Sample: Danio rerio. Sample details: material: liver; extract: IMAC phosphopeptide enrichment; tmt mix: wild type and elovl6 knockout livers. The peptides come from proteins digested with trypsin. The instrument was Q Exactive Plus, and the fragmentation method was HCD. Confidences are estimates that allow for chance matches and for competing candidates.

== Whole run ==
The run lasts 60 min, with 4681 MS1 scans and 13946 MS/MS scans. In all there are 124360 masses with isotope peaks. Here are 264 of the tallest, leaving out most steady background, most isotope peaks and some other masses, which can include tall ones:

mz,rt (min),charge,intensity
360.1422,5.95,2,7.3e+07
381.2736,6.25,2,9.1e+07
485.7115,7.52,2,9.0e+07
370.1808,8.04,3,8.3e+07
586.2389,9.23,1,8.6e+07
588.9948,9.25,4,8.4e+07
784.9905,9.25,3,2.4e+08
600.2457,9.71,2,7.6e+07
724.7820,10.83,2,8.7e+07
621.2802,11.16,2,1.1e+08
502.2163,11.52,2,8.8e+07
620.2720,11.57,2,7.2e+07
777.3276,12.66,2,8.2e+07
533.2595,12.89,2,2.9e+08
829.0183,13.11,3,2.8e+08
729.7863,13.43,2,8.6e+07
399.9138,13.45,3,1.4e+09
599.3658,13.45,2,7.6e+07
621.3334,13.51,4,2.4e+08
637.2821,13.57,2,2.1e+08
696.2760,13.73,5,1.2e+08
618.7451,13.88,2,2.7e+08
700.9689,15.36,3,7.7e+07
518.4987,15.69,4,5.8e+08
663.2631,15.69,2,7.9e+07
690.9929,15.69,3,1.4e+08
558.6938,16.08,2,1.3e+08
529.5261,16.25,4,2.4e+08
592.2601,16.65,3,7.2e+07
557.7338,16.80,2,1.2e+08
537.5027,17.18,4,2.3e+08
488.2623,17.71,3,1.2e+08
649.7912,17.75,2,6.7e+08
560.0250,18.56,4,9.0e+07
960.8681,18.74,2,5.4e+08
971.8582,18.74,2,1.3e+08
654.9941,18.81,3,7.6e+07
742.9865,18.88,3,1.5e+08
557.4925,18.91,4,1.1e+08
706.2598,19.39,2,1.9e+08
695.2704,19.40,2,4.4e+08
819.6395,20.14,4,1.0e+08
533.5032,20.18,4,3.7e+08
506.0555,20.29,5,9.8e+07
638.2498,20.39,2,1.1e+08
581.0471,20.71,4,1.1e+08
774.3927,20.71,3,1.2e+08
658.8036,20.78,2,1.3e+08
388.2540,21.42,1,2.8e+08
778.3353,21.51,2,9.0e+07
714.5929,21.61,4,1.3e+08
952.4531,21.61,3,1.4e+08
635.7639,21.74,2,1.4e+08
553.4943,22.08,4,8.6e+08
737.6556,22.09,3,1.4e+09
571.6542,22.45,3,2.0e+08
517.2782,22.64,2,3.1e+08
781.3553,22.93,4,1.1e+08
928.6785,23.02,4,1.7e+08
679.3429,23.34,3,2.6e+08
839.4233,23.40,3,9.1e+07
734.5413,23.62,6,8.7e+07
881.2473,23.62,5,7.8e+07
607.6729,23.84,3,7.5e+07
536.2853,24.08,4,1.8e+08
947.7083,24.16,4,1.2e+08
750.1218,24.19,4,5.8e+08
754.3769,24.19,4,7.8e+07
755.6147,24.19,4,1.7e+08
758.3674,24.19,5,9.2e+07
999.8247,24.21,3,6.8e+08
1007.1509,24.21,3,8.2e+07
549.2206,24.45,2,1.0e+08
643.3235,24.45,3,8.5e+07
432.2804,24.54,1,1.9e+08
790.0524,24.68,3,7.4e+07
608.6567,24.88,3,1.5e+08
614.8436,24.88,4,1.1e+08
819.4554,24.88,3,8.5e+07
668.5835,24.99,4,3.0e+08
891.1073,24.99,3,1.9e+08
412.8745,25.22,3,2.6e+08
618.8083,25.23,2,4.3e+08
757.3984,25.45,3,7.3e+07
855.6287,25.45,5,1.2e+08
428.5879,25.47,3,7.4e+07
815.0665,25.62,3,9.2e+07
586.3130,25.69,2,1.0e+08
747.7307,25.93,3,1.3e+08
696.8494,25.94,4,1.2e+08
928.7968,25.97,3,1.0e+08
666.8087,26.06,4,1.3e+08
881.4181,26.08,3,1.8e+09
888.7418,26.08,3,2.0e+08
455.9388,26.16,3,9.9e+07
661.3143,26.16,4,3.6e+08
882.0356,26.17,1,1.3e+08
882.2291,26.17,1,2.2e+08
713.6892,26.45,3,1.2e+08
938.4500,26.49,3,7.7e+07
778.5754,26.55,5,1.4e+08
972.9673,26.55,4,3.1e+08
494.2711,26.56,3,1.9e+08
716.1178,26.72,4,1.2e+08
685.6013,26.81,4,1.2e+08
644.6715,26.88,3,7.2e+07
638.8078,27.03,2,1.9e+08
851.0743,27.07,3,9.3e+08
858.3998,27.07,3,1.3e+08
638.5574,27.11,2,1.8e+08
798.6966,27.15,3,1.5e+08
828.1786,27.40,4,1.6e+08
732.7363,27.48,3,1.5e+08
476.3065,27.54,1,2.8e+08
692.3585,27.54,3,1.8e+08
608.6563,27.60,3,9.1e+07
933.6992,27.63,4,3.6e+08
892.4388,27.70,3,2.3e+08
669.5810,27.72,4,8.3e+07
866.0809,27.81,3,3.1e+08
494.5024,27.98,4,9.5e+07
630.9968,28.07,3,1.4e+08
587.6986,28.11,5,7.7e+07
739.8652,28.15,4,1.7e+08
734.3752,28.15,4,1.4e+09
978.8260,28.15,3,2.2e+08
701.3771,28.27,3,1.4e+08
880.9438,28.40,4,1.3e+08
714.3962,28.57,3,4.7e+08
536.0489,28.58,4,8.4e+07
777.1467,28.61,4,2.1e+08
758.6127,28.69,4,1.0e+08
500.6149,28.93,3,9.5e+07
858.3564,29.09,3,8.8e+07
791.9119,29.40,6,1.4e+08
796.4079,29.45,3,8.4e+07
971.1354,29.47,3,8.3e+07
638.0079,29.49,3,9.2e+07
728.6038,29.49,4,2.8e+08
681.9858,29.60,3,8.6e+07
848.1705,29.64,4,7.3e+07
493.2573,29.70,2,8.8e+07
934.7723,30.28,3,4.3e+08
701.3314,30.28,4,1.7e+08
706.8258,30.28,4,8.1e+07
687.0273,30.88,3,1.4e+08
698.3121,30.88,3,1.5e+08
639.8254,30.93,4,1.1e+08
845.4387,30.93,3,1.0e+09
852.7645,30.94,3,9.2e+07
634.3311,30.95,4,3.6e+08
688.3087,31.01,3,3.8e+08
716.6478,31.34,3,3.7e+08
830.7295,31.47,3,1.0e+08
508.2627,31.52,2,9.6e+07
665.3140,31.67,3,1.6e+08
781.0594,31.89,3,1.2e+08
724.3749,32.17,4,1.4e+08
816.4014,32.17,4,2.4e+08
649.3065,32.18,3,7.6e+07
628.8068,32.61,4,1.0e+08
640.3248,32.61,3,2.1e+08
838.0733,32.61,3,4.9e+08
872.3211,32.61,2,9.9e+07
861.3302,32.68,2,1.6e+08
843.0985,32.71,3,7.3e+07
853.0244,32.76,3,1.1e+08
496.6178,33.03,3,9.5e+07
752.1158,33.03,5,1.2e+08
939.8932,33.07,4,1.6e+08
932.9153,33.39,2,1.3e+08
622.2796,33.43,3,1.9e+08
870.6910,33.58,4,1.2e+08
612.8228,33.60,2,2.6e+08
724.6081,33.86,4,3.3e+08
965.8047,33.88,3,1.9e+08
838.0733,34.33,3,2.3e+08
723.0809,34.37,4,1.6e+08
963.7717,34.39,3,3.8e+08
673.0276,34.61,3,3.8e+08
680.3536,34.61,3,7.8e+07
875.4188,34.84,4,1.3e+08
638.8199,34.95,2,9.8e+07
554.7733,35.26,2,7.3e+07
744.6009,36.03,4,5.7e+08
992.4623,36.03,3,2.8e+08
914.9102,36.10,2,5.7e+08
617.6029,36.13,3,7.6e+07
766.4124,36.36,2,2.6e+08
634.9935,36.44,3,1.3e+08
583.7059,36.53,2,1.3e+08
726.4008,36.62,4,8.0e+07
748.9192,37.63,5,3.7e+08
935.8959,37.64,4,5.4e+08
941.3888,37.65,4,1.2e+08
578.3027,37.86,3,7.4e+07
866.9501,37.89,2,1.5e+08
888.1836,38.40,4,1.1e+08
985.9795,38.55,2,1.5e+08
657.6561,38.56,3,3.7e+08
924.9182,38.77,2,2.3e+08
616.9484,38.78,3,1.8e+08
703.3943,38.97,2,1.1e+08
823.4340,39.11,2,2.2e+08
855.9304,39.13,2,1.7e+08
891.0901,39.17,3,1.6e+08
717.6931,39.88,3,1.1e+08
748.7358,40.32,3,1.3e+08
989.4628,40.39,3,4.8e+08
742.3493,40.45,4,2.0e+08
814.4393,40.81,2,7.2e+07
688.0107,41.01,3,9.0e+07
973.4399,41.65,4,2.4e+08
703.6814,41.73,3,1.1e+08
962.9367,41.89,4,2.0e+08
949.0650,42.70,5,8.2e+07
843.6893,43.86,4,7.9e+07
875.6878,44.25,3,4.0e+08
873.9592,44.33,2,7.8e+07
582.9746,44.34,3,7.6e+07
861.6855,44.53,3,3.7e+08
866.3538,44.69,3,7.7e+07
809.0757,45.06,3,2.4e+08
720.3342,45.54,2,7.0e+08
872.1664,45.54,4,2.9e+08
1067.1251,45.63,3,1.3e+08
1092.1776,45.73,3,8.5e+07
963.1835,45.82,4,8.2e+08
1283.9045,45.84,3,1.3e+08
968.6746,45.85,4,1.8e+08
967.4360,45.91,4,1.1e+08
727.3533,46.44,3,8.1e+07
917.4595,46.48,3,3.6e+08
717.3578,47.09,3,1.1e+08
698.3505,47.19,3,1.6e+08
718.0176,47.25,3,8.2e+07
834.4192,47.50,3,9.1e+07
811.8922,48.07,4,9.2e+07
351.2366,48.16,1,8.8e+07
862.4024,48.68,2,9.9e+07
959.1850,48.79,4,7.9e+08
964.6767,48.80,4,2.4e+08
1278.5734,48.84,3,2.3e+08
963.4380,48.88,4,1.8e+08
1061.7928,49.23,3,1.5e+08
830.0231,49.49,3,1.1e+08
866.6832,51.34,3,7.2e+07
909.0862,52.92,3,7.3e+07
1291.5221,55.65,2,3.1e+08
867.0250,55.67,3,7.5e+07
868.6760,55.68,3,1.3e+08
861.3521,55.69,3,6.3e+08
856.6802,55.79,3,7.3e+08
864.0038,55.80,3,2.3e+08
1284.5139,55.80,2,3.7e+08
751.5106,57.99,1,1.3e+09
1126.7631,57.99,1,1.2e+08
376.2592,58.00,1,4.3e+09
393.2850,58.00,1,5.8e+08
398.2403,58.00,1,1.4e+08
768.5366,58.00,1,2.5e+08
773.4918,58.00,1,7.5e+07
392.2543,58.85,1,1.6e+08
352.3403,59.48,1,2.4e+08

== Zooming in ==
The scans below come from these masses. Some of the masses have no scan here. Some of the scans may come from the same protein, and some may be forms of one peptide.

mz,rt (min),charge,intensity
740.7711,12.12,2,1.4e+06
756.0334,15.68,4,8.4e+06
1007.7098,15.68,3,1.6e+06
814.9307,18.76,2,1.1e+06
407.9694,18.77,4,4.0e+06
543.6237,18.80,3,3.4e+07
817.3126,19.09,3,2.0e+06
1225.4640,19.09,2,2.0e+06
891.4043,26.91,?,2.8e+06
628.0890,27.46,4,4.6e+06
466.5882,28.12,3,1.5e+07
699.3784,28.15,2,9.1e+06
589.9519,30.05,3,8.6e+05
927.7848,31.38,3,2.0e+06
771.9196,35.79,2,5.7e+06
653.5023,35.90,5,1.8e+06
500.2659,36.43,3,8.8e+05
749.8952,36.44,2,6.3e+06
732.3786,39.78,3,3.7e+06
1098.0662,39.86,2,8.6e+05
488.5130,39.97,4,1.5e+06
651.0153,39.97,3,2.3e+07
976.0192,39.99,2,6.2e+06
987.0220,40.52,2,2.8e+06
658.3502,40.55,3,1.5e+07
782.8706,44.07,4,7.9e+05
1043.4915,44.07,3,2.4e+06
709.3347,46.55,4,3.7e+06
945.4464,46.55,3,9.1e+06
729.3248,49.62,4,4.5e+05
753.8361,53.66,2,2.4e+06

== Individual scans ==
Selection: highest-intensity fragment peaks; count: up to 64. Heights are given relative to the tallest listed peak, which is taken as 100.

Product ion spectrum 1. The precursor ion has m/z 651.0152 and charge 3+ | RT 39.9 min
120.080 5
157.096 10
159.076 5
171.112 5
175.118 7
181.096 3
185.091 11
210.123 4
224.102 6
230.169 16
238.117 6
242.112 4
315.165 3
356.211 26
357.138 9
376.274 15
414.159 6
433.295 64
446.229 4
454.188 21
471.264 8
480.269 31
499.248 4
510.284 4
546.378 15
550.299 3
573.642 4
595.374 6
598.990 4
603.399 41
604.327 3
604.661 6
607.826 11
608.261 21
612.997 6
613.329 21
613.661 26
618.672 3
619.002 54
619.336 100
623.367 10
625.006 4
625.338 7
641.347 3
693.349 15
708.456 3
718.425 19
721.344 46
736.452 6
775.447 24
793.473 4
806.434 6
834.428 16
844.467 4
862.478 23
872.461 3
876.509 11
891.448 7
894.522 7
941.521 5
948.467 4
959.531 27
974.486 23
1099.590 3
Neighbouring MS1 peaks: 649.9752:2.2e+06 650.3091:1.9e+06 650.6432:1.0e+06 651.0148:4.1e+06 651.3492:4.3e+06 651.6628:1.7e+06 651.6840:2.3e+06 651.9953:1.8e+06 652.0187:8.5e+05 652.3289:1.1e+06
Fragment assignments: 376.274 is y1, 433.295 is y2, 546.378 is y3, 603.399 is y4, 718.425 is y5, 775.447 is y6, 862.478 is y7, 959.531 is y8, 480.269 is y8²⁺, 454.188 is b2, 608.261 is b4, 721.344 is b5, 834.428 is b6, 891.448 is b7, 844.467 is y7-H2O, 941.521 is y8-H2O, 471.264 is y8-H2O²⁺, 1099.590 is y10-H2O, 550.299 is y10-H2O²⁺, 356.211 is b2-H3PO4, 510.284 is b4-H3PO4, 623.367 is b5-H3PO4, 736.452 is b6-H3PO4, 793.473 is b7-H3PO4, 894.522 is b8-H3PO4, 974.486 is b8-H2O, 693.349 is a5, 806.434 is a6, 157.096 is PS-CO internal, 159.076 is GT internal, 171.112 is GL internal, 185.091 is PS internal, 224.102 is PSG-H2O internal, 242.112 is PSG internal, 357.138 is PSGN[+0.9840] internal, 414.159 is PSGN[+0.9840]G internal, 230.169 is tag ion
Peptide matches:
#1 [+229.1629]-GS[+79.9663]PGLLGTPSGN[+0.9840]GLGK[+229.1629] - 90%

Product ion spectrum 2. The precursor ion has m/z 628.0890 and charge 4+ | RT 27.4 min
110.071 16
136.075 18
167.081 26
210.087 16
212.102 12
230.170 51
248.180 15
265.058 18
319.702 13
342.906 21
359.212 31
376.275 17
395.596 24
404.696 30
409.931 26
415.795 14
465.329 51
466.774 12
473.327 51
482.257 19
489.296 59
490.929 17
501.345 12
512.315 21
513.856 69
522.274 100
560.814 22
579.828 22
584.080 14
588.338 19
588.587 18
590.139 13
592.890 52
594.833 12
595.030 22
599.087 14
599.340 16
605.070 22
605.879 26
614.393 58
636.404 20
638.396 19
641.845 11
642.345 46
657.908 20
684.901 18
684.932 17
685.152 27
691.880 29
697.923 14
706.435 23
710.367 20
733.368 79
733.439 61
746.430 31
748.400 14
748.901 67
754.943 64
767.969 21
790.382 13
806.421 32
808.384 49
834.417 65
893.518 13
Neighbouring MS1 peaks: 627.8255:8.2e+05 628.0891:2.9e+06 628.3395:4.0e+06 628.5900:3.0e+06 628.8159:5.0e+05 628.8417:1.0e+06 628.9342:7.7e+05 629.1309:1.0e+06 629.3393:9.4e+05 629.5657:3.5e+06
Fragment assignments: none
Peptide matches: not identified

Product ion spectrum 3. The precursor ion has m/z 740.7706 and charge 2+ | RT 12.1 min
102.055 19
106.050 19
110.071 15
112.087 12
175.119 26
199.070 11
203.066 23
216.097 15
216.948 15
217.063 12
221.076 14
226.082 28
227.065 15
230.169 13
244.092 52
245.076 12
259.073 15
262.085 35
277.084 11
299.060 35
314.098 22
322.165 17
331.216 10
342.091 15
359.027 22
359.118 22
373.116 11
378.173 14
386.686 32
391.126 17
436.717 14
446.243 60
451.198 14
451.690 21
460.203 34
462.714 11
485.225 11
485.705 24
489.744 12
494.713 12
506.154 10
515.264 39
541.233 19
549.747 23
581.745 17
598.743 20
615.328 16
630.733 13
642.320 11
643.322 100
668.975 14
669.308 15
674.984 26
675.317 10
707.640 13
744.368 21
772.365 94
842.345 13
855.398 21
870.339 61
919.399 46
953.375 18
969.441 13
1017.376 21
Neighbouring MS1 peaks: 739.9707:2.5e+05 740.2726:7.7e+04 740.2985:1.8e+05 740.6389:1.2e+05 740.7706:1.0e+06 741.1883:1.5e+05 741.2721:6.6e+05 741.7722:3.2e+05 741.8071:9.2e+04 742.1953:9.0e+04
Fragment assignments: 106.050 is y1, 221.076 is y2, 331.216 is b1, 446.243 is b2, 870.339 is b5, 1017.376 is b6, 203.066 is y2-H2O, 515.264 is b3-H3PO4, 643.322 is b4-H3PO4, 772.365 is b5-H3PO4, 919.399 is b6-H3PO4, 953.375 is b6-CH4SO, 842.345 is a5, 359.118 is NED internal, 373.116 is EM[+15.9949]N-H2O internal, 391.126 is EM[+15.9949]N internal, 506.154 is M[+15.9949]NED internal, 102.055 is imm E, 230.169 is tag ion
Peptide matches:
#1 [+229.1629]-TDS[+79.9663]QEM[+15.9949]NEDS - 99%

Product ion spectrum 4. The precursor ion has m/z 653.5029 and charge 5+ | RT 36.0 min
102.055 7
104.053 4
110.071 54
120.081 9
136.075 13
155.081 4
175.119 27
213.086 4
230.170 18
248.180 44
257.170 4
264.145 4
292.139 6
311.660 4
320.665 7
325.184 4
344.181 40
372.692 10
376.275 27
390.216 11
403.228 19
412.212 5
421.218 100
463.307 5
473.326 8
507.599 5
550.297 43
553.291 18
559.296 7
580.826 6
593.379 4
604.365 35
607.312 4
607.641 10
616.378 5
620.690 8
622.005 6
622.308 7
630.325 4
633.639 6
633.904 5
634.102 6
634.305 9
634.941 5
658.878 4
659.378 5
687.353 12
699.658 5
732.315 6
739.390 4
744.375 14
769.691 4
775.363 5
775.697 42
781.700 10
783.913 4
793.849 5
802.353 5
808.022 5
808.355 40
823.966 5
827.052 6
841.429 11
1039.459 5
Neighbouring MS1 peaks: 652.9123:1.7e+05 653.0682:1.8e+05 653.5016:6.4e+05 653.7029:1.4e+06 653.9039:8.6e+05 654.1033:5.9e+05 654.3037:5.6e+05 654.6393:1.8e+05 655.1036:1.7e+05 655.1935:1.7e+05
Fragment assignments: none
Peptide matches: none found

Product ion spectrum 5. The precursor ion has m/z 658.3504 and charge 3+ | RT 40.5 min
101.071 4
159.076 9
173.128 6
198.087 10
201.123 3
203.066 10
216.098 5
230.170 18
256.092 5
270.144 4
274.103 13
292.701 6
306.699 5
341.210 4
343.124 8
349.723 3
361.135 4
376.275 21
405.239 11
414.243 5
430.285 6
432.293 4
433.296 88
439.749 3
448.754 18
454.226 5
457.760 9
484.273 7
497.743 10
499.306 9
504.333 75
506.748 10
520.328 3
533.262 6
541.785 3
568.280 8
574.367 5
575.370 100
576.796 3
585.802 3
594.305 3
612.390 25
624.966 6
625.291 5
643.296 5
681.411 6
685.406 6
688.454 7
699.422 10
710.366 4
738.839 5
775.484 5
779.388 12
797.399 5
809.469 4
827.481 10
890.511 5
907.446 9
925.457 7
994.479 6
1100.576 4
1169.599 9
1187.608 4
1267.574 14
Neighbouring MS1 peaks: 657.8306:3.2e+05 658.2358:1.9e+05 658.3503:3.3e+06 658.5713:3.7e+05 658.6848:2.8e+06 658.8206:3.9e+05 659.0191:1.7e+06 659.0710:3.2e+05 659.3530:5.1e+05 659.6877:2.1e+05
Fragment assignments: 376.275 is y1, 433.296 is y2, 504.333 is y3, 575.370 is y4, 688.454 is y5, 775.484 is y6, 890.511 is y7, 430.285 is b2, 710.366 is b4, 797.399 is b5, 925.457 is b6, 499.306 is b3-H3PO4, 612.390 is b4-H3PO4, 699.422 is b5-H3PO4, 779.388 is b5-H2O, 827.481 is b6-H3PO4, 907.446 is b6-H2O, 994.479 is b7-H2O, 1100.576 is b9-H3PO4, 1187.608 is b10-H3PO4, 1267.574 is b10-H2O, 159.076 is SA internal, 173.128 is LS-CO internal, 198.087 is SQ-H2O internal, 201.123 is LS internal, 203.066 is DS internal, 216.098 is SQ internal, 256.092 is SAD-H2O internal, 274.103 is SAD internal, 361.135 is SADS internal, 101.071 is imm Q, 230.170 is tag ion
Peptide matches:
#1 [+229.1629]-SIS[+79.9663]LSQSADSIAAGK[+229.1629] - 95%

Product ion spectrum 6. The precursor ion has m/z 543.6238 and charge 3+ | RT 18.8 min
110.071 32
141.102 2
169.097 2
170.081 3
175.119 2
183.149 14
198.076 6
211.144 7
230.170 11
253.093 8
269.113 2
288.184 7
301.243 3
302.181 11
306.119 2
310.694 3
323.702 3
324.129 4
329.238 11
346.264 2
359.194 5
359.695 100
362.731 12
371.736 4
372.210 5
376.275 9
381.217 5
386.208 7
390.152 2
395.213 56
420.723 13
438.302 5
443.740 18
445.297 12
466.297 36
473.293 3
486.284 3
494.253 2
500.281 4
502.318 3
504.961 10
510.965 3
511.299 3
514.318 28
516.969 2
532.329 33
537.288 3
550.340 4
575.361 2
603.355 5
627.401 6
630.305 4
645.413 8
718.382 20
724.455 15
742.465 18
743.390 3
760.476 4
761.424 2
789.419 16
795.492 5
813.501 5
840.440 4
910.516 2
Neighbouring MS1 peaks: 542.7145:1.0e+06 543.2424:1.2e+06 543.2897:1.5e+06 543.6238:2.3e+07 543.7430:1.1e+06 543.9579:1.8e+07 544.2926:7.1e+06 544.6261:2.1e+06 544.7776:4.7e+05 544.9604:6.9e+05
Fragment assignments: 376.275 is y1, 630.305 is y3, 743.390 is y4, 840.440 is y5, 420.723 is y5²⁺, 329.238 is b1, 466.297 is b2, 603.355 is b3, 302.181 is b3²⁺, 718.382 is b4, 359.695 is b4²⁺, 789.419 is b5, 395.213 is b5²⁺, 443.740 is b6²⁺, 500.281 is b7²⁺, 445.297 is y2-H3PO4, 532.329 is y3-H3PO4, 645.413 is y4-H3PO4, 742.465 is y5-H3PO4, 371.736 is y5-H3PO4²⁺, 813.501 is y6-H3PO4, 386.208 is b5-H2O²⁺, 301.243 is a1, 438.302 is a2, 575.361 is a3, 761.424 is a5, 510.965 is p-H3PO4³⁺, 141.102 is AP-CO internal, 169.097 is AP internal, 183.149 is PL-CO internal, 211.144 is PL internal, 253.093 is HD internal, 324.129 is HDA internal, 390.152 is HHD internal, 110.071 is imm H, 230.170 is tag ion, 511.299 is p-H3PO4³⁺ iso1
Peptide matches:
#1 [+229.1629]-VHHDAPLSS[+79.9663]K[+229.1629] - 85%
#2 [+229.1629]-VHHDAPLS[+79.9663]SK[+229.1629] - 10%

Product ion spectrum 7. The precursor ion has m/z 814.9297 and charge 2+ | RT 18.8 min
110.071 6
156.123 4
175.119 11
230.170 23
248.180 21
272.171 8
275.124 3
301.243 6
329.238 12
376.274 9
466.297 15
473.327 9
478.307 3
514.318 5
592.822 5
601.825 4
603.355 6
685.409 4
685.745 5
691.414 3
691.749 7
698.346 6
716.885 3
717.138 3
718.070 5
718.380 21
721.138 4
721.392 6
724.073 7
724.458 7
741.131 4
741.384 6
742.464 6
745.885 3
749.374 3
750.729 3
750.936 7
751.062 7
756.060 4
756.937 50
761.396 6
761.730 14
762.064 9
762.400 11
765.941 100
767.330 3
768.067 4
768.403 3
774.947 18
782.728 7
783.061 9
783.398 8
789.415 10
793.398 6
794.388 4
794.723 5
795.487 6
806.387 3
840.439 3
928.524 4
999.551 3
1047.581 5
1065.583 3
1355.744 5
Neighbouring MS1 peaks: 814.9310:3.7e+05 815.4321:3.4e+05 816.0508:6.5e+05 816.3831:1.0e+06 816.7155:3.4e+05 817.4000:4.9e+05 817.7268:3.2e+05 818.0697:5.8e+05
The same neutral mass as scan 6, in a different charge state and at about the same time. A modification may sit on another residue here, which would move the fragments between the two sites. The peaks in common include that scan's b1, b2, b3, b4, b5, y1 and y5.
Fragment assignments: 376.274 is y1, 840.439 is y5, 329.238 is b1, 466.297 is b2, 603.355 is b3, 718.380 is b4, 789.415 is b5, 999.551 is b7, 742.464 is y5-H3PO4, 928.524 is y7-H3PO4, 1065.583 is y8-H3PO4, 601.825 is y9-H3PO4²⁺, 301.243 is a1, 765.941 is p-H3PO4²⁺, 110.071 is imm H, 230.170 is tag ion
Peptide matches:
#1 [+229.1629]-VHHDAPLS[+79.9663]SK[+229.1629] - 50%
#2 [+229.1629]-VHHDAPLSS[+79.9663]K[+229.1629] - 50%

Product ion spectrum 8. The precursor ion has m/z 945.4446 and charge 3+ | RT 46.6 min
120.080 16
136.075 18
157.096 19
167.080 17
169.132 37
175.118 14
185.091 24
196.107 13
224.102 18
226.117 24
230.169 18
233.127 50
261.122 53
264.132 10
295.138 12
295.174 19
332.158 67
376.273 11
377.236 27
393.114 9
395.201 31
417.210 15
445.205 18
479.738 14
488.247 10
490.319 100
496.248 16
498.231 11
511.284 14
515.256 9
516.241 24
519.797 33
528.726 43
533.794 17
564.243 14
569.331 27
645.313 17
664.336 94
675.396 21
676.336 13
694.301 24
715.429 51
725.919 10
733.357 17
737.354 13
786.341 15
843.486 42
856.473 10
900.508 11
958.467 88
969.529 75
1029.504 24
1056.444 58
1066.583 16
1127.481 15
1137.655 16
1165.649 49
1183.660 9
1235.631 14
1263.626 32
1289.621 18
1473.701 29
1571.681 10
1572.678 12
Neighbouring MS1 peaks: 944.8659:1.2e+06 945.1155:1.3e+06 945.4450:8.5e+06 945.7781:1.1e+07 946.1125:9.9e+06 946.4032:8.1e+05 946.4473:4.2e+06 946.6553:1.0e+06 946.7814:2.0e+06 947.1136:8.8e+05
Fragment assignments: 175.118 is y1, 395.201 is y3, 496.248 is y4, 664.336 is y6, 1056.444 is y9, 528.726 is y9²⁺, 1127.481 is y10, 564.243 is y10²⁺, 694.301 is y12²⁺, 1571.681 is y14, 786.341 is y14²⁺, 377.236 is b1, 490.319 is b2, 715.429 is b4, 843.486 is b5, 900.508 is b6, 1263.626 is b9, 733.357 is y7-H3PO4, 958.467 is y9-H3PO4, 479.738 is y9-H3PO4²⁺, 1029.504 is y10-H3PO4, 515.256 is y10-H3PO4²⁺, 1289.621 is y12-H3PO4, 645.313 is y12-H3PO4²⁺, 1473.701 is y14-H3PO4, 737.354 is y14-H3PO4²⁺, 969.529 is b7-H3PO4, 1066.583 is b8-H3PO4, 1165.649 is b9-H3PO4, 1235.631 is a9, 157.096 is PS-CO internal, 167.080 is PS-H2O internal, 185.091 is PS internal, 226.117 is PQ internal, 233.127 is PY-CO internal, 261.122 is PY internal, 332.158 is PYA internal, 393.114 is PQS[+79.9663] internal, 445.205 is PSPY internal, 516.241 is PSPYA internal, 120.080 is imm F, 136.075 is imm Y, 230.169 is tag ion, 1572.678 is y14 iso1
Peptide matches:
#1 [+229.1629]-FLPQQGS[+79.9663]PVPSPYAPQS[+79.9663]PATGYR - 99%

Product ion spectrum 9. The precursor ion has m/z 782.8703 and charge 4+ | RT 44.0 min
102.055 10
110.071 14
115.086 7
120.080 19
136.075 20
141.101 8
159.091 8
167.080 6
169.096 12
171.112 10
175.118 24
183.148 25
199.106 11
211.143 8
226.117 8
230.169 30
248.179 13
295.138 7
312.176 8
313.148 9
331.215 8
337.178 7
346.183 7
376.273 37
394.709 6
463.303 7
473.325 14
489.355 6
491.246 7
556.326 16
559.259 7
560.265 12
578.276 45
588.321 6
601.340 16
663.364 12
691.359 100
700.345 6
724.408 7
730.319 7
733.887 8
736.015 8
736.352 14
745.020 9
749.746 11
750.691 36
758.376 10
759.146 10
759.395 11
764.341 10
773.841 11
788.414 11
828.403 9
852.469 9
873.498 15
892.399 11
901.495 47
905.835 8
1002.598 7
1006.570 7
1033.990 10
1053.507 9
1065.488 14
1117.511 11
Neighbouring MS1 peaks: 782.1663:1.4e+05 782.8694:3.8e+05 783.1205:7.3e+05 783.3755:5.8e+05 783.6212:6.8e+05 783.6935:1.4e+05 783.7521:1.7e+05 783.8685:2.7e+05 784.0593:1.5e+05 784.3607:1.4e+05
Fragment assignments: 175.118 is y1, 312.176 is y2, 764.341 is y6, 892.399 is y7, 1117.511 is y9, 559.259 is y9²⁺, 331.215 is b1, 491.246 is b2, 578.276 is b3, 691.359 is b4, 788.414 is b5, 901.495 is b6, 700.345 is y6-CH4SO, 828.403 is y7-CH4SO, 1053.507 is y9-CH4SO, 773.841 is y13-H3PO4²⁺, 1065.488 is y19-H3PO4²⁺, 560.265 is b3-H2O, 663.364 is a4, 873.498 is a6, 758.376 is p-H3PO4⁴⁺, 171.112 is GL internal, 183.148 is LP-CO internal, 199.106 is PT internal, 211.143 is LP internal, 226.117 is PQ internal, 295.138 is PTN-H2O internal, 313.148 is PTN internal, 110.071 is imm H, 120.080 is imm F, 230.169 is tag ion
Peptide matches:
#1 [+229.1629]-TC[+57.0215]SLPIPTNTGLSIS[+79.9663]C[+57.0215]PQQSAM[+15.9949]FHR - 65%
#2 [+229.1629]-TC[+57.0215]SLPIPTNTGLS[+79.9663]ISC[+57.0215]PQQSAM[+15.9949]FHR - 30%

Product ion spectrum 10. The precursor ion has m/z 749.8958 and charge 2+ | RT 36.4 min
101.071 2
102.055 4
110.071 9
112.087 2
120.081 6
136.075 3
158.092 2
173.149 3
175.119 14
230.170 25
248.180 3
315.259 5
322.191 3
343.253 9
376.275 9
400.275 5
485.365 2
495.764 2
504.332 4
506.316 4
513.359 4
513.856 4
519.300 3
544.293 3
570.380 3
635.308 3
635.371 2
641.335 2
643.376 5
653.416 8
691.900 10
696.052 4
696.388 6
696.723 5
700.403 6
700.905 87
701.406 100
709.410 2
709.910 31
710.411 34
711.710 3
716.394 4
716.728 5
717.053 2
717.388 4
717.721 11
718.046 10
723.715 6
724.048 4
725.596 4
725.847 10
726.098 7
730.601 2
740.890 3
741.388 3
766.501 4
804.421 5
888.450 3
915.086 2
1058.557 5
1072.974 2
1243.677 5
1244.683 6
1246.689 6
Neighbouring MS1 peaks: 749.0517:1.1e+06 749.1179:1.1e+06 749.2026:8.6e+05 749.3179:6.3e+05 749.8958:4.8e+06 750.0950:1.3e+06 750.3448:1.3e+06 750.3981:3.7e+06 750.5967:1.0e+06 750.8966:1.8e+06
Fragment assignments: 175.119 is y1, 635.308 is y6, 343.253 is b1, 400.275 is b2, 513.359 is b3, 570.380 is b4, 158.092 is y1-NH3, 888.450 is y9-H3PO4, 1058.557 is y11-H3PO4, 653.416 is b5-H3PO4, 766.501 is b6-H3PO4, 315.259 is a1, 485.365 is a3, 700.905 is p-H3PO4²⁺, 740.890 is p-H2O²⁺, 741.388 is p-NH3²⁺, 112.087 is imm R-NH3, 230.170 is tag ion, 701.406 is p-H3PO4²⁺ iso1
Peptide matches:
#1 [+229.1629]-LGLGT[+79.9663]ISANSTR - 95%

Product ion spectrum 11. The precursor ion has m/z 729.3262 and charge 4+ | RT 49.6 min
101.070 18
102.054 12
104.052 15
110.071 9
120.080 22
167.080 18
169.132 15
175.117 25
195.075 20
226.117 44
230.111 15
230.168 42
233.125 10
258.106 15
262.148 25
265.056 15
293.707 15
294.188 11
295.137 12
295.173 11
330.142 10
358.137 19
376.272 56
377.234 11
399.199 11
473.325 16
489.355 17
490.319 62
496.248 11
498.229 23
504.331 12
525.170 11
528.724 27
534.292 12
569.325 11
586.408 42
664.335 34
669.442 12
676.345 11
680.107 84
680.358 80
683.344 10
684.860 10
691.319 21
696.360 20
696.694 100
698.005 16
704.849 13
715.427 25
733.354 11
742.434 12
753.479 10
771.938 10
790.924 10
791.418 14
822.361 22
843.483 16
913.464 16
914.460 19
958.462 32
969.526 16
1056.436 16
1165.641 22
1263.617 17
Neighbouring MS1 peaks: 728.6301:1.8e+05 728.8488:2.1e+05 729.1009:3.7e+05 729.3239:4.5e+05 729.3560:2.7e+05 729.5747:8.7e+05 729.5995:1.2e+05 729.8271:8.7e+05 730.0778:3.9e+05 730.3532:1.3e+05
Compared with scan 8, the neutral mass is about 79.96 Da heavier. Shared peaks include that scan's b4, b5, b9, y1, y4, y6, y9 and y9²⁺.
Fragment assignments: 175.117 is y1, 496.248 is y4, 664.335 is y6, 1056.436 is y9, 528.724 is y9²⁺, 377.234 is b1, 490.319 is b2, 715.427 is b4, 843.483 is b5, 1263.617 is b9, 733.354 is y7-H3PO4, 958.462 is y9-H3PO4, 969.526 is b7-H3PO4, 1165.641 is b9-H3PO4, 230.111 is ATG internal, 525.170 is PS[+79.9663]PY internal, 101.070 is imm Q, 120.080 is imm F, 230.168 is tag ion
Peptide matches:
#1 [+229.1629]-FLPQQGS[+79.9663]PVPS[+79.9663]PYAPQS[+79.9663]PATGYR - 85%
#2 [+229.1629]-FLPQQGS[+79.9663]PVPSPY[+79.9663]APQS[+79.9663]PATGYR - 5%

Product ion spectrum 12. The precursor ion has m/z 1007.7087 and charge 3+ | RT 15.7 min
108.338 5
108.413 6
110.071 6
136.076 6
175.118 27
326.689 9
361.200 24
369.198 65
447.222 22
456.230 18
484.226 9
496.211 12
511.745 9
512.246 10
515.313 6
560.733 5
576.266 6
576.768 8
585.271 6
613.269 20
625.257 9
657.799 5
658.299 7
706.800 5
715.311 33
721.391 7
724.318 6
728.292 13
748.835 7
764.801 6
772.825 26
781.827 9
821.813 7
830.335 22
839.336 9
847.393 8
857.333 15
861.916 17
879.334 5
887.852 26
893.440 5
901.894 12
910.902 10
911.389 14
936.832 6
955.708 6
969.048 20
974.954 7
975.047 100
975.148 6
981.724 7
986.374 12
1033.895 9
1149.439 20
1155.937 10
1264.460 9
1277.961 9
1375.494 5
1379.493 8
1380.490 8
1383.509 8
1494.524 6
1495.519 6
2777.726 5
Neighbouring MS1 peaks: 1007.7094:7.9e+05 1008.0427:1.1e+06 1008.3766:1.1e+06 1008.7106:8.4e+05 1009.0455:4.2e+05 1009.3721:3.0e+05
Fragment assignments: 175.118 is y1, 369.198 is y3, 484.226 is y4, 613.269 is y5, 728.292 is y6, 857.333 is y7, 986.374 is y8, 1149.439 is y9, 1264.460 is y10, 1379.493 is y11, 1494.524 is y12, 515.313 is b2, 326.689 is b3²⁺, 496.211 is b6²⁺, 560.733 is b7²⁺, 625.257 is b8²⁺, 821.813 is b11²⁺, 879.334 is b12²⁺, 936.832 is b13²⁺, 839.336 is y7-H2O, 721.391 is b4-H3PO4, 361.200 is b4-H3PO4²⁺, 893.440 is b6-H3PO4, 447.222 is b6-H3PO4²⁺, 511.745 is b7-H3PO4²⁺, 576.266 is b8-H3PO4²⁺, 657.799 is b9-H3PO4²⁺, 715.311 is b10-H3PO4²⁺, 772.825 is b11-H3PO4²⁺, 830.335 is b12-H3PO4²⁺, 887.852 is b13-H3PO4²⁺, 1033.895 is b15-H3PO4²⁺, 1155.937 is b17-H3PO4²⁺, 1277.961 is b19-H3PO4²⁺, 975.047 is p-H3PO4³⁺, 110.071 is imm H, 136.076 is imm Y, 512.246 is b7-H3PO4²⁺ iso1, 576.768 is b8-H3PO4²⁺ iso1, 658.299 is b9-H3PO4²⁺ iso1, 1380.490 is y11 iso1, 1495.519 is y12 iso1
Peptide matches:
#1 [+229.1629]-ERHS[+79.9663]GDEEYDDDDYEEDEDGHR - 99%

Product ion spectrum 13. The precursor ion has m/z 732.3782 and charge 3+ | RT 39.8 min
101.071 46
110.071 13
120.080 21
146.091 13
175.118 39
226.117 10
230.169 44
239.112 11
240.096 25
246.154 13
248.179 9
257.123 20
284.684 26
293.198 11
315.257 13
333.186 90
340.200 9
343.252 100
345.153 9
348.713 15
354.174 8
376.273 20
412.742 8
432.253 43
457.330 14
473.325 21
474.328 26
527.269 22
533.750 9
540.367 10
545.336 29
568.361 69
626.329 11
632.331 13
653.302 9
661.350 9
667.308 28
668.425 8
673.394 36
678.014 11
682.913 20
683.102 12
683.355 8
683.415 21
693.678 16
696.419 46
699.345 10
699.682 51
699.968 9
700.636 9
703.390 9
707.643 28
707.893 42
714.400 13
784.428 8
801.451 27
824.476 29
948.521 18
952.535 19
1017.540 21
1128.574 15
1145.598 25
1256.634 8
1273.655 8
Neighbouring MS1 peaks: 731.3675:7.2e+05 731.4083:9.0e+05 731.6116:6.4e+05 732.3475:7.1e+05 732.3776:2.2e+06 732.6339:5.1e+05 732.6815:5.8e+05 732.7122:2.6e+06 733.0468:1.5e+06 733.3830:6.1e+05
Fragment assignments: 175.118 is y1, 246.154 is y2, 333.186 is y3, 432.253 is y4, 545.336 is y5, 673.394 is y6, 801.451 is y7, 948.521 is y8, 343.252 is b1, 568.361 is b3, 696.419 is b4, 824.476 is b5, 952.535 is b6, 784.428 is y7-NH3, 1017.540 is y9-H3PO4, 1145.598 is y10-H3PO4, 1273.655 is y11-H3PO4, 315.257 is a1, 540.367 is a3, 668.425 is a4, 226.117 is PQ internal, 257.123 is QQ internal, 354.174 is PQQ internal, 101.071 is imm Q, 120.080 is imm F, 230.169 is tag ion
Peptide matches:
#1 [+229.1629]-LPQQQQQS[+79.9663]FQQLVSAR - 99%

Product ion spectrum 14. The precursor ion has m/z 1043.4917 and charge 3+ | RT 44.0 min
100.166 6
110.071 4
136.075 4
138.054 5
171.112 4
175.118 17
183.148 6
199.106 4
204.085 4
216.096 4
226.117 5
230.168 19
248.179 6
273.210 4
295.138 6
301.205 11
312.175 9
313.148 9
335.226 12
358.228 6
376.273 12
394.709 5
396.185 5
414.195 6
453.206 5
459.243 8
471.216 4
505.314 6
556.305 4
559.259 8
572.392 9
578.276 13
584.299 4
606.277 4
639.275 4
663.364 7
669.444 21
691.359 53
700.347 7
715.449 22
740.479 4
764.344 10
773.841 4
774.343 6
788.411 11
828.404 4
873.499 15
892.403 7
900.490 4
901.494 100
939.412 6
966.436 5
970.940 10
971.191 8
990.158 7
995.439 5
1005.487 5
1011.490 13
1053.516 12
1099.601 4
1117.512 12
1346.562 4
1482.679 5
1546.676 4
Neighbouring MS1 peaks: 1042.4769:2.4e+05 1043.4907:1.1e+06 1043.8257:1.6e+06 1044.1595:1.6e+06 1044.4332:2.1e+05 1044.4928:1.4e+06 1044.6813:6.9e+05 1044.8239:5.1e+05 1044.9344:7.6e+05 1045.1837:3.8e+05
Fragment assignments: 175.118 is y1, 312.175 is y2, 459.243 is y3, 606.277 is y4, 764.344 is y6, 892.403 is y7, 1117.512 is y9, 559.259 is y9²⁺, 639.275 is y10²⁺, 578.276 is b3, 691.359 is b4, 788.411 is b5, 901.494 is b6, 1099.601 is b8, 700.347 is y6-CH4SO, 828.404 is y7-CH4SO, 1053.516 is y9-CH4SO, 1346.562 is y11-H3PO4, 1546.676 is y13-H3PO4, 773.841 is y13-H3PO4²⁺, 966.436 is y17-H3PO4²⁺, 663.364 is a4, 873.499 is a6, 171.112 is GL internal, 199.106 is PT internal, 216.096 is TN internal, 226.117 is PQ internal, 295.138 is PTN-H2O internal, 313.148 is PTN internal, 414.195 is PTNT internal, 471.216 is PTNTG internal, 584.299 is PTNTGL internal, 110.071 is imm H, 230.168 is tag ion, 774.343 is y13-H3PO4²⁺ iso1
Peptide matches:
#1 [+229.1629]-TC[+57.0215]SLPIPTNTGLSIS[+79.9663]C[+57.0215]PQQSAM[+15.9949]FHR - 85%
#2 [+229.1629]-TC[+57.0215]SLPIPTNTGLS[+79.9663]ISC[+57.0215]PQQSAM[+15.9949]FHR - 10%

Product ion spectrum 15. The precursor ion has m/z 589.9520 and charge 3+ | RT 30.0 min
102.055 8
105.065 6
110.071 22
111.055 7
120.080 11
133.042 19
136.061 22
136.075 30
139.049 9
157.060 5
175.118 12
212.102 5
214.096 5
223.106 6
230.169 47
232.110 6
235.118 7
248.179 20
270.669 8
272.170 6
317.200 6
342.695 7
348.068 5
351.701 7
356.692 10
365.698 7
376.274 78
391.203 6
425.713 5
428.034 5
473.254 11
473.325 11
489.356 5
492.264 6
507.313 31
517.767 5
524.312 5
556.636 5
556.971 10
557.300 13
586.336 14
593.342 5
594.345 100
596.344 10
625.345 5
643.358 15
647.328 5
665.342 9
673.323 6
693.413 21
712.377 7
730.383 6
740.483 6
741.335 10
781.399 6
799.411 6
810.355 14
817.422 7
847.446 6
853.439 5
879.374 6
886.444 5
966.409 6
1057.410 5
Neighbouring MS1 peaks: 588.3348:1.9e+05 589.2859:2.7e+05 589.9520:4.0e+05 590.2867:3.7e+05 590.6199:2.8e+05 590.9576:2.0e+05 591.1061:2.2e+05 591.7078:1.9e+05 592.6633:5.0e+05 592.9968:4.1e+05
Fragment assignments: 376.274 is y1, 507.313 is y2, 594.345 is y3, 693.413 is y4, 853.439 is y5, 317.200 is b1, 741.335 is b5, 473.254 is b3-H3PO4, 586.336 is b4-H3PO4, 643.358 is b5-H3PO4, 730.383 is b6-H3PO4, 810.355 is b6-H2O, 817.422 is b7-H3PO4, 1057.410 is b8-H2O, 133.042 is imm C(cam), 230.169 is tag ion
Peptide matches:
#1 [+229.1629]-SSS[+79.9663]LGSSC[+57.0215]VSMK[+229.1629] - 55%
#2 [+229.1629]-SS[+79.9663]SLGSSC[+57.0215]VSMK[+229.1629] - 40%

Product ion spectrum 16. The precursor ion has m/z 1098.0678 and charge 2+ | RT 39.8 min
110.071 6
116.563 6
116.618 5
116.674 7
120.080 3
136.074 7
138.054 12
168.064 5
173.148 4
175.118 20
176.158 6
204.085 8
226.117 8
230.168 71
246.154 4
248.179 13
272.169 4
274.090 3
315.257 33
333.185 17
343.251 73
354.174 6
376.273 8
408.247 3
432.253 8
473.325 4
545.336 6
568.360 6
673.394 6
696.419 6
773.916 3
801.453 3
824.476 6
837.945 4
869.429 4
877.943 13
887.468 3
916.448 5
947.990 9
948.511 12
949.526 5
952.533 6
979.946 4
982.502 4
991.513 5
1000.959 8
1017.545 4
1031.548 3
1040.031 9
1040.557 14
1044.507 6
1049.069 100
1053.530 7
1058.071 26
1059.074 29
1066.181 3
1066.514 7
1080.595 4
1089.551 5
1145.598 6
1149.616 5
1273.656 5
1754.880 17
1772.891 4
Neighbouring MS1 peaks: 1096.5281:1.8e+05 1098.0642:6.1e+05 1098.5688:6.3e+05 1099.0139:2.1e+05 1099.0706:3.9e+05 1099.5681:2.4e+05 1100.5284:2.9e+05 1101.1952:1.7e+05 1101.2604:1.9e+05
Same neutral mass as scan 13, in a different charge state and at about the same time. The peaks in common include scan 13's y1, y2, y3, y4, y5, y6, y7 and y8.
Fragment assignments: 175.118 is y1, 246.154 is y2, 333.185 is y3, 432.253 is y4, 545.336 is y5, 673.394 is y6, 801.453 is y7, 948.511 is y8, 343.251 is b1, 568.360 is b3, 696.419 is b4, 824.476 is b5, 952.533 is b6, 1080.595 is b7, 1017.545 is y9-H3PO4, 1145.598 is y10-H3PO4, 1273.656 is y11-H3PO4, 1754.880 is y15-H3PO4, 877.943 is y15-H3PO4²⁺, 1149.616 is b8-H3PO4, 315.257 is a1, 1049.069 is p-H3PO4²⁺, 226.117 is PQ internal, 354.174 is PQQ internal, 120.080 is imm F, 230.168 is tag ion
Peptide matches:
#1 [+229.1629]-LPQQQQQS[+79.9663]FQQLVSAR - 99%

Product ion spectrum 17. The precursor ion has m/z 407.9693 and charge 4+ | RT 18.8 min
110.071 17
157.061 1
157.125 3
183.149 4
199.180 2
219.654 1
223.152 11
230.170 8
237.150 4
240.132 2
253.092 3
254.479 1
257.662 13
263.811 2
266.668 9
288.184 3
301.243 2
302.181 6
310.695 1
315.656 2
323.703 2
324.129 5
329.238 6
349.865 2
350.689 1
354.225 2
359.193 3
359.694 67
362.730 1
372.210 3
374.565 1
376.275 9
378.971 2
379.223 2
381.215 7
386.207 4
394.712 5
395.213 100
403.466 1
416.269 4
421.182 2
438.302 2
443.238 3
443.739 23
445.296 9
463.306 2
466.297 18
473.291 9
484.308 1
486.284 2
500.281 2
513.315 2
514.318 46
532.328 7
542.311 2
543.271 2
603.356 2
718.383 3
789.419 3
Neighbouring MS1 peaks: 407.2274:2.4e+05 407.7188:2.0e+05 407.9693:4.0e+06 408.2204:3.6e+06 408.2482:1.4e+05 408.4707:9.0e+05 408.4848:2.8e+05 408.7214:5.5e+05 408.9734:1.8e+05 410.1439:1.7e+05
Same neutral mass as scan 6, in a different charge state and at about the same time. Recurring here: that scan's b3²⁺, b4, b4²⁺, b5, b5²⁺, b6²⁺, b7²⁺ and y1.
Fragment assignments: 376.275 is y1, 543.271 is y2, 315.656 is y3²⁺, 329.238 is b1, 466.297 is b2, 603.356 is b3, 302.181 is b3²⁺, 718.383 is b4, 359.694 is b4²⁺, 240.132 is b4³⁺, 789.419 is b5, 395.213 is b5²⁺, 263.811 is b5³⁺, 443.739 is b6²⁺, 500.281 is b7²⁺, 445.296 is y2-H3PO4, 223.152 is y2-H3PO4²⁺, 532.328 is y3-H3PO4, 266.668 is y3-H3PO4²⁺, 350.689 is b4-H2O²⁺, 386.207 is b5-H2O²⁺, 301.243 is a1, 438.302 is a2, 403.466 is p-H2O⁴⁺, 253.092 is HD internal, 324.129 is HDA internal, 421.182 is HDAP internal, 110.071 is imm H, 230.170 is tag ion
Peptide matches:
#1 [+229.1629]-VHHDAPLSS[+79.9663]K[+229.1629] - 90%
#2 [+229.1629]-VHHDAPLS[+79.9663]SK[+229.1629] - 10%

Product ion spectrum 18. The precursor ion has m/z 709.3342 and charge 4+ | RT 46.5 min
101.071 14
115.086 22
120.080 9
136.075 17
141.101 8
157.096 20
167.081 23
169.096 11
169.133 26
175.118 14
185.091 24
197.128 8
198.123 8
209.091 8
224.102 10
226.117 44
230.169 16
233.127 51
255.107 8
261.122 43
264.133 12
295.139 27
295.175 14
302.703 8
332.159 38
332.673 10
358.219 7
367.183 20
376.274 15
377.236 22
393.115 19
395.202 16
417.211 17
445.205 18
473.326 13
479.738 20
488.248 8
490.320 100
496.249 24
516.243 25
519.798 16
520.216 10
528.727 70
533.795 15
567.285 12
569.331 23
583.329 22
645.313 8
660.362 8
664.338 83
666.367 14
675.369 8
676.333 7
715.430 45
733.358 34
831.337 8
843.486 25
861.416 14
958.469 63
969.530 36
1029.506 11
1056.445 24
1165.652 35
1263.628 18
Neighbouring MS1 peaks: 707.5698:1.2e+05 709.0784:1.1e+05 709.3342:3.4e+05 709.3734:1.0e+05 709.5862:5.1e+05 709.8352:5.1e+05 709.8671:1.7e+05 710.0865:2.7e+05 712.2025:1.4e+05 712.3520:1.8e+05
The same neutral mass as scan 8, at another charge and at about the same time. Shared peaks include scan 8's b5, b9, y1, y3, y4, y6, y9 and y9²⁺.
Fragment assignments: 175.118 is y1, 395.202 is y3, 496.249 is y4, 567.285 is y5, 664.338 is y6, 332.673 is y6²⁺, 831.337 is y7, 1056.445 is y9, 528.727 is y9²⁺, 377.236 is b1, 490.320 is b2, 715.430 is b4, 843.486 is b5, 1263.628 is b9, 733.358 is y7-H3PO4, 367.183 is y7-H3PO4²⁺, 861.416 is y8-H3PO4, 958.469 is y9-H3PO4, 479.738 is y9-H3PO4²⁺, 520.216 is y9-NH3²⁺, 1029.506 is y10-H3PO4, 645.313 is y12-H3PO4²⁺, 969.530 is b7-H3PO4, 1165.652 is b9-H3PO4, 141.101 is AP-CO internal, 157.096 is PS-CO internal, 167.081 is PS-H2O internal, 169.096 is AP internal, 169.133 is PV-CO internal, 185.091 is PS internal, 197.128 is PV internal, 198.123 is PQ-CO internal, 226.117 is PQ internal, 233.127 is PY-CO internal, 261.122 is PY internal, 332.159 is PYA internal, 393.115 is PQS[+79.9663] internal, 445.205 is PSPY internal, 516.243 is PSPYA internal, 101.071 is imm Q, 120.080 is imm F, 136.075 is imm Y, 230.169 is tag ion
Peptide matches:
#1 [+229.1629]-FLPQQGS[+79.9663]PVPSPYAPQS[+79.9663]PATGYR - 99%

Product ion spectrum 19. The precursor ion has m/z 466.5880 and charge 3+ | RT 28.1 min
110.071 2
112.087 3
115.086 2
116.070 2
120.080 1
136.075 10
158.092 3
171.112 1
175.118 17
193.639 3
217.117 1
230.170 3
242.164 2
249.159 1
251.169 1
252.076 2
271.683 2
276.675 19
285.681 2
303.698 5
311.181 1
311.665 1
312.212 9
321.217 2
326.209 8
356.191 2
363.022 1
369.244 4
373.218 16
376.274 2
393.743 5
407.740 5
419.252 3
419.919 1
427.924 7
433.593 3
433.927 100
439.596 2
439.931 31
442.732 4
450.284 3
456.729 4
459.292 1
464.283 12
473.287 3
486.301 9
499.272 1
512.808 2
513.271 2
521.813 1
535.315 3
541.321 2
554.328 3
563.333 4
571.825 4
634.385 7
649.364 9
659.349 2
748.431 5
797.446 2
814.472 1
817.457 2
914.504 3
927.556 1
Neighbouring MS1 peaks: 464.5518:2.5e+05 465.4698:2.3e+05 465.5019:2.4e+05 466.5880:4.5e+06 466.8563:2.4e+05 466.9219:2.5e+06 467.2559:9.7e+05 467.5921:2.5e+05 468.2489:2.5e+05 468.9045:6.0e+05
Fragment assignments: 175.118 is y1, 373.218 is y3, 486.301 is y4, 649.364 is y5, 748.431 is y6, 193.639 is b1²⁺, 242.164 is b2²⁺, 456.729 is b5²⁺, 513.271 is b6²⁺, 158.092 is y1-NH3, 356.191 is y3-NH3, 817.457 is y7-H3PO4, 914.504 is y8-H3PO4, 276.675 is b3-H3PO4²⁺, 326.209 is b4-H3PO4²⁺, 814.472 is b5-H3PO4, 407.740 is b5-H3PO4²⁺, 927.556 is b6-H3PO4, 464.283 is b6-H3PO4²⁺, 512.808 is b7-H3PO4²⁺, 563.333 is b8-H3PO4²⁺, 433.927 is p-H3PO4³⁺, 112.087 is imm R-NH3, 136.075 is imm Y, 230.170 is tag ion
Peptide matches:
#1 [+229.1629]-RPS[+79.9663]VYLPTR - 99%

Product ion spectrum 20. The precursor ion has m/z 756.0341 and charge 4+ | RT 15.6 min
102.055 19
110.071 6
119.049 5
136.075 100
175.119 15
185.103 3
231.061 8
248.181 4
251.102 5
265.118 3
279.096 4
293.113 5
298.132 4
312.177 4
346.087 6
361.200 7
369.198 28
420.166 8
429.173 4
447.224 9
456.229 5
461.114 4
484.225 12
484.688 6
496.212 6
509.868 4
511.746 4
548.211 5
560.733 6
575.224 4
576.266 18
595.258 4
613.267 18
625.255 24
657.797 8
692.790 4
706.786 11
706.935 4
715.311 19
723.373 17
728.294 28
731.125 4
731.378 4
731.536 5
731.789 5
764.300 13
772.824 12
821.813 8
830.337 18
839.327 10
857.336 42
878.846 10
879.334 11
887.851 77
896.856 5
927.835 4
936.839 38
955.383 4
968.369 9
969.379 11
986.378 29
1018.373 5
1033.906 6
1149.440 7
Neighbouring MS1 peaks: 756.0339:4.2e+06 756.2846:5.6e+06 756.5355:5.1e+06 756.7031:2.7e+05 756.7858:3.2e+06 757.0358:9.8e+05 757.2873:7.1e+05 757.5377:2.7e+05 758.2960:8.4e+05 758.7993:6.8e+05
Same neutral mass as scan 12, in a different charge state and at about the same time. Recurring here: that scan's y1, y3, y4, y5, y6, y7, y8 and y9.
Fragment assignments: 175.119 is y1, 312.177 is y2, 369.198 is y3, 185.103 is y3²⁺, 484.225 is y4, 613.267 is y5, 728.294 is y6, 857.336 is y7, 429.173 is y7²⁺, 986.378 is y8, 1149.440 is y9, 575.224 is y9²⁺, 496.212 is b6²⁺, 560.733 is b7²⁺, 625.255 is b8²⁺, 706.786 is b9²⁺, 764.300 is b10²⁺, 509.868 is b10³⁺, 821.813 is b11²⁺, 548.211 is b11³⁺, 879.334 is b12²⁺, 936.839 is b13²⁺, 1018.373 is b14²⁺, 595.258 is y5-H2O, 298.132 is y5-H2O²⁺, 839.327 is y7-H2O, 420.166 is y7-H2O²⁺, 968.369 is y8-H2O, 484.688 is y8-H2O²⁺, 361.200 is b4-H3PO4²⁺, 447.224 is b6-H3PO4²⁺, 511.746 is b7-H3PO4²⁺, 576.266 is b8-H3PO4²⁺, 657.797 is b9-H3PO4²⁺, 715.311 is b10-H3PO4²⁺, 772.824 is b11-H3PO4²⁺, 830.337 is b12-H3PO4²⁺, 887.851 is b13-H3PO4²⁺, 927.835 is b13-H2O²⁺, 969.379 is b14-H3PO4²⁺, 1033.906 is b15-H3PO4²⁺, 731.536 is p-H3PO4⁴⁺, 231.061 is DD internal, 251.102 is YD-CO internal, 265.118 is EY-CO internal, 279.096 is YD internal, 293.113 is EY internal, 346.087 is DDD internal, 461.114 is DDDD internal, 102.055 is imm E, 110.071 is imm H, 136.075 is imm Y, 731.789 is p-H3PO4⁴⁺ iso1
Peptide matches:
#1 [+229.1629]-ERHS[+79.9663]GDEEYDDDDYEEDEDGHR - 99%

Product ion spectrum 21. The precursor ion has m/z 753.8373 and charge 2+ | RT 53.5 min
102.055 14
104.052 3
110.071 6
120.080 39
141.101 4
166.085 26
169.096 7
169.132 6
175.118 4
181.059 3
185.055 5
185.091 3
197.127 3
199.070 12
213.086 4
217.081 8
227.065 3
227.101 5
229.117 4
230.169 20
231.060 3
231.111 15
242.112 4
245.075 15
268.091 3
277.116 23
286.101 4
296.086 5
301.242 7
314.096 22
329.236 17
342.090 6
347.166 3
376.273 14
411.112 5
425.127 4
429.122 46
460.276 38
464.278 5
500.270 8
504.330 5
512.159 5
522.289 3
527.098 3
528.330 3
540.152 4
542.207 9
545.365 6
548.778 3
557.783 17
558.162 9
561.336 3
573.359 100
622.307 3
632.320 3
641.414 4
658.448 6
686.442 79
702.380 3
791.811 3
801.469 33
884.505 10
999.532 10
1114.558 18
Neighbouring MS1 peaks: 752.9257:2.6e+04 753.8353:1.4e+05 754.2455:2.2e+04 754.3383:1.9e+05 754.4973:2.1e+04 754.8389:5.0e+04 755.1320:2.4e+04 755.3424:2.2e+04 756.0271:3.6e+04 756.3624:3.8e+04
Fragment assignments: 166.085 is y1, 329.236 is b1, 460.276 is b2, 573.359 is b3, 686.442 is b4, 801.469 is b5, 277.116 is y2-H2O, 884.505 is b6-H3PO4, 999.532 is b7-H3PO4, 1114.558 is b8-H3PO4, 301.242 is a1, 545.365 is a3, 658.448 is a4, 217.081 is DE-CO internal, 227.065 is DE-H2O internal, 229.117 is ID internal, 231.060 is DD internal, 245.075 is DE internal, 527.098 is DT[+79.9663]DD internal, 102.055 is imm E, 104.052 is imm M, 120.080 is imm F, 230.169 is tag ion
Peptide matches:
#1 [+229.1629]-VMLIDT[+79.9663]DDEF - 99%

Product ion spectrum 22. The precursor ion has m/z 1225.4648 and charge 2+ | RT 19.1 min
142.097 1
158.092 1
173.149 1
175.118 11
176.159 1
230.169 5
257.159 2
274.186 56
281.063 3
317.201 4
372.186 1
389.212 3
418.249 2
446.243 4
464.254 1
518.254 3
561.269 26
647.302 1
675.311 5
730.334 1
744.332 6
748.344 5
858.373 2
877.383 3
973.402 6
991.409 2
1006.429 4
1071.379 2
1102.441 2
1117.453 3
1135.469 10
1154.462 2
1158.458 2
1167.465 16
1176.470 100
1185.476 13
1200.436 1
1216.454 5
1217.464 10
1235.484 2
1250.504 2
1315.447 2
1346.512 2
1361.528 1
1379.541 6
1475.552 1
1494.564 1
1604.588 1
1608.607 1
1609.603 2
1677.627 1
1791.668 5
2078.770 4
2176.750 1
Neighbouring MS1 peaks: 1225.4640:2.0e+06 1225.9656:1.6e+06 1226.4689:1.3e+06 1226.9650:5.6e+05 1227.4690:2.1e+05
Fragment assignments: 175.118 is y1, 274.186 is y2, 389.212 is y3, 518.254 is y4, 647.302 is y5, 748.344 is y6, 877.383 is y7, 1006.429 is y8, 1135.469 is y9, 1250.504 is y10, 1379.541 is y11, 1494.564 is y12, 1608.607 is y13, 317.201 is b1, 446.243 is b2, 561.269 is b3, 675.311 is b4, 1071.379 is b7, 1315.447 is b9, 2176.750 is b16, 158.092 is y1-NH3, 257.159 is y2-NH3, 372.186 is y3-NH3, 730.334 is y6-H2O, 1117.453 is y9-H2O, 1361.528 is y11-H2O, 1677.627 is y14-H3PO4, 1791.668 is y15-H3PO4, 744.332 is b5-H3PO4, 858.373 is b6-H3PO4, 973.402 is b7-H3PO4, 1102.441 is b8-H3PO4, 1217.464 is b9-H3PO4, 1346.512 is b10-H3PO4, 1475.552 is b11-H3PO4, 1604.588 is b12-H3PO4, 2078.770 is b16-H3PO4, 418.249 is a2, 1176.470 is p-H3PO4²⁺, 1216.454 is p-H2O²⁺, 230.169 is tag ion, 1609.603 is y13 iso1
Peptide matches:
#1 [+229.1629]-SEDNS[+79.9663]NDEDEEETEEDVR - 99%

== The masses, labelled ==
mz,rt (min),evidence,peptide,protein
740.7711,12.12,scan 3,[+229.1629]-TDS[+79.9663]QEM[+15.9949]NEDS,dda1
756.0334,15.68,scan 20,[+229.1629]-ERHS[+79.9663]GDEEYDDDDYEEDEDGHR,nipbla
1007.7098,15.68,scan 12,[+229.1629]-ERHS[+79.9663]GDEEYDDDDYEEDEDGHR,nipbla
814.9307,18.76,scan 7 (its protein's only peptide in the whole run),[+229.1629]-VHHDAPLS[+79.9663]SK[+229.1629] (site uncertain),calua (rests on one peptide)
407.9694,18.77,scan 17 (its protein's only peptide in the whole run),[+229.1629]-VHHDAPLSS[+79.9663]K[+229.1629] (site uncertain),calua (rests on one peptide)
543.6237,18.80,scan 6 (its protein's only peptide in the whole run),[+229.1629]-VHHDAPLSS[+79.9663]K[+229.1629] (site uncertain),calua (rests on one peptide)
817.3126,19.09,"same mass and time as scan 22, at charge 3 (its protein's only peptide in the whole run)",[+229.1629]-SEDNS[+79.9663]NDEDEEETEEDVR,ppp1r3f (rests on one peptide)
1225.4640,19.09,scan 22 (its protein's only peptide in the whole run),[+229.1629]-SEDNS[+79.9663]NDEDEEETEEDVR,ppp1r3f (rests on one peptide)
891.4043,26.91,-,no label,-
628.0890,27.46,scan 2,no label,-
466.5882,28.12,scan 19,[+229.1629]-RPS[+79.9663]VYLPTR,dda1
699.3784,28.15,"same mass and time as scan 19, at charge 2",[+229.1629]-RPS[+79.9663]VYLPTR,dda1
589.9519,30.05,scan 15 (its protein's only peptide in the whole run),[+229.1629]-SSS[+79.9663]LGSSC[+57.0215]VSMK[+229.1629] (site uncertain),si:ch73-168d20.1 (rests on one peptide)
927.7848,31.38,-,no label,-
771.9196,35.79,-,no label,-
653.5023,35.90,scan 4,no label,-
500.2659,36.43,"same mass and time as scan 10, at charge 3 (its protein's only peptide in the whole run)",[+229.1629]-LGLGT[+79.9663]ISANSTR,sbf2 (rests on one peptide)
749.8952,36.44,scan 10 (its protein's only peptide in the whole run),[+229.1629]-LGLGT[+79.9663]ISANSTR,sbf2 (rests on one peptide)
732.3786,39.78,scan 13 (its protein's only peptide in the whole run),[+229.1629]-LPQQQQQS[+79.9663]FQQLVSAR,prox1a (rests on one peptide)
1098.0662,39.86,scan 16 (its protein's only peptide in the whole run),[+229.1629]-LPQQQQQS[+79.9663]FQQLVSAR,prox1a (rests on one peptide)
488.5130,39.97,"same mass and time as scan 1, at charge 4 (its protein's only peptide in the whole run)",[+229.1629]-GS[+79.9663]PGLLGTPSGN[+0.9840]GLGK[+229.1629],mef2aa (rests on one peptide)
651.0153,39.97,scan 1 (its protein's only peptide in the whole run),[+229.1629]-GS[+79.9663]PGLLGTPSGN[+0.9840]GLGK[+229.1629],mef2aa (rests on one peptide)
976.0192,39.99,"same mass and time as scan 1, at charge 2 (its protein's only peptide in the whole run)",[+229.1629]-GS[+79.9663]PGLLGTPSGN[+0.9840]GLGK[+229.1629],mef2aa (rests on one peptide)
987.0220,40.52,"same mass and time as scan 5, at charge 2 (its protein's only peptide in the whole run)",[+229.1629]-SIS[+79.9663]LSQSADSIAAGK[+229.1629],ric1 (rests on one peptide)
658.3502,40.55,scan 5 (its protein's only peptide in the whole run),[+229.1629]-SIS[+79.9663]LSQSADSIAAGK[+229.1629],ric1 (rests on one peptide)
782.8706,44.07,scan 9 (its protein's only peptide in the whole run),[+229.1629]-TC[+57.0215]SLPIPTNTGLSIS[+79.9663]C[+57.0215]PQQSAM[+15.9949]FHR (site uncertain),lpin1a (rests on one peptide)
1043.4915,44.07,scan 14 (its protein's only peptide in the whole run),[+229.1629]-TC[+57.0215]SLPIPTNTGLSIS[+79.9663]C[+57.0215]PQQSAM[+15.9949]FHR (site uncertain),lpin1a (rests on one peptide)
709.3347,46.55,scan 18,[+229.1629]-FLPQQGS[+79.9663]PVPSPYAPQS[+79.9663]PATGYR,nipbla
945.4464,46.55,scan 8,[+229.1629]-FLPQQGS[+79.9663]PVPSPYAPQS[+79.9663]PATGYR,nipbla
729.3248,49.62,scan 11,[+229.1629]-FLPQQGS[+79.9663]PVPS[+79.9663]PYAPQS[+79.9663]PATGYR (site uncertain),nipbla
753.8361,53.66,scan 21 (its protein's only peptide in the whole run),[+229.1629]-VMLIDT[+79.9663]DDEF,tmem184a (rests on one peptide)

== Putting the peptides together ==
- Scans 3 and 19: 2 peptides of DET1- and DDB1-associated protein 1 (dda1, Q7T2A3). These scans cover residues 33-41 and 95-104 of its 104 residues.
- Scans 8, 11, 12, 18 and 20: 2 peptides of Nipped-B-like protein A (nipbla, F5HSE3). These scans cover residues 173-195 and 2051-2072 of its 2381 residues.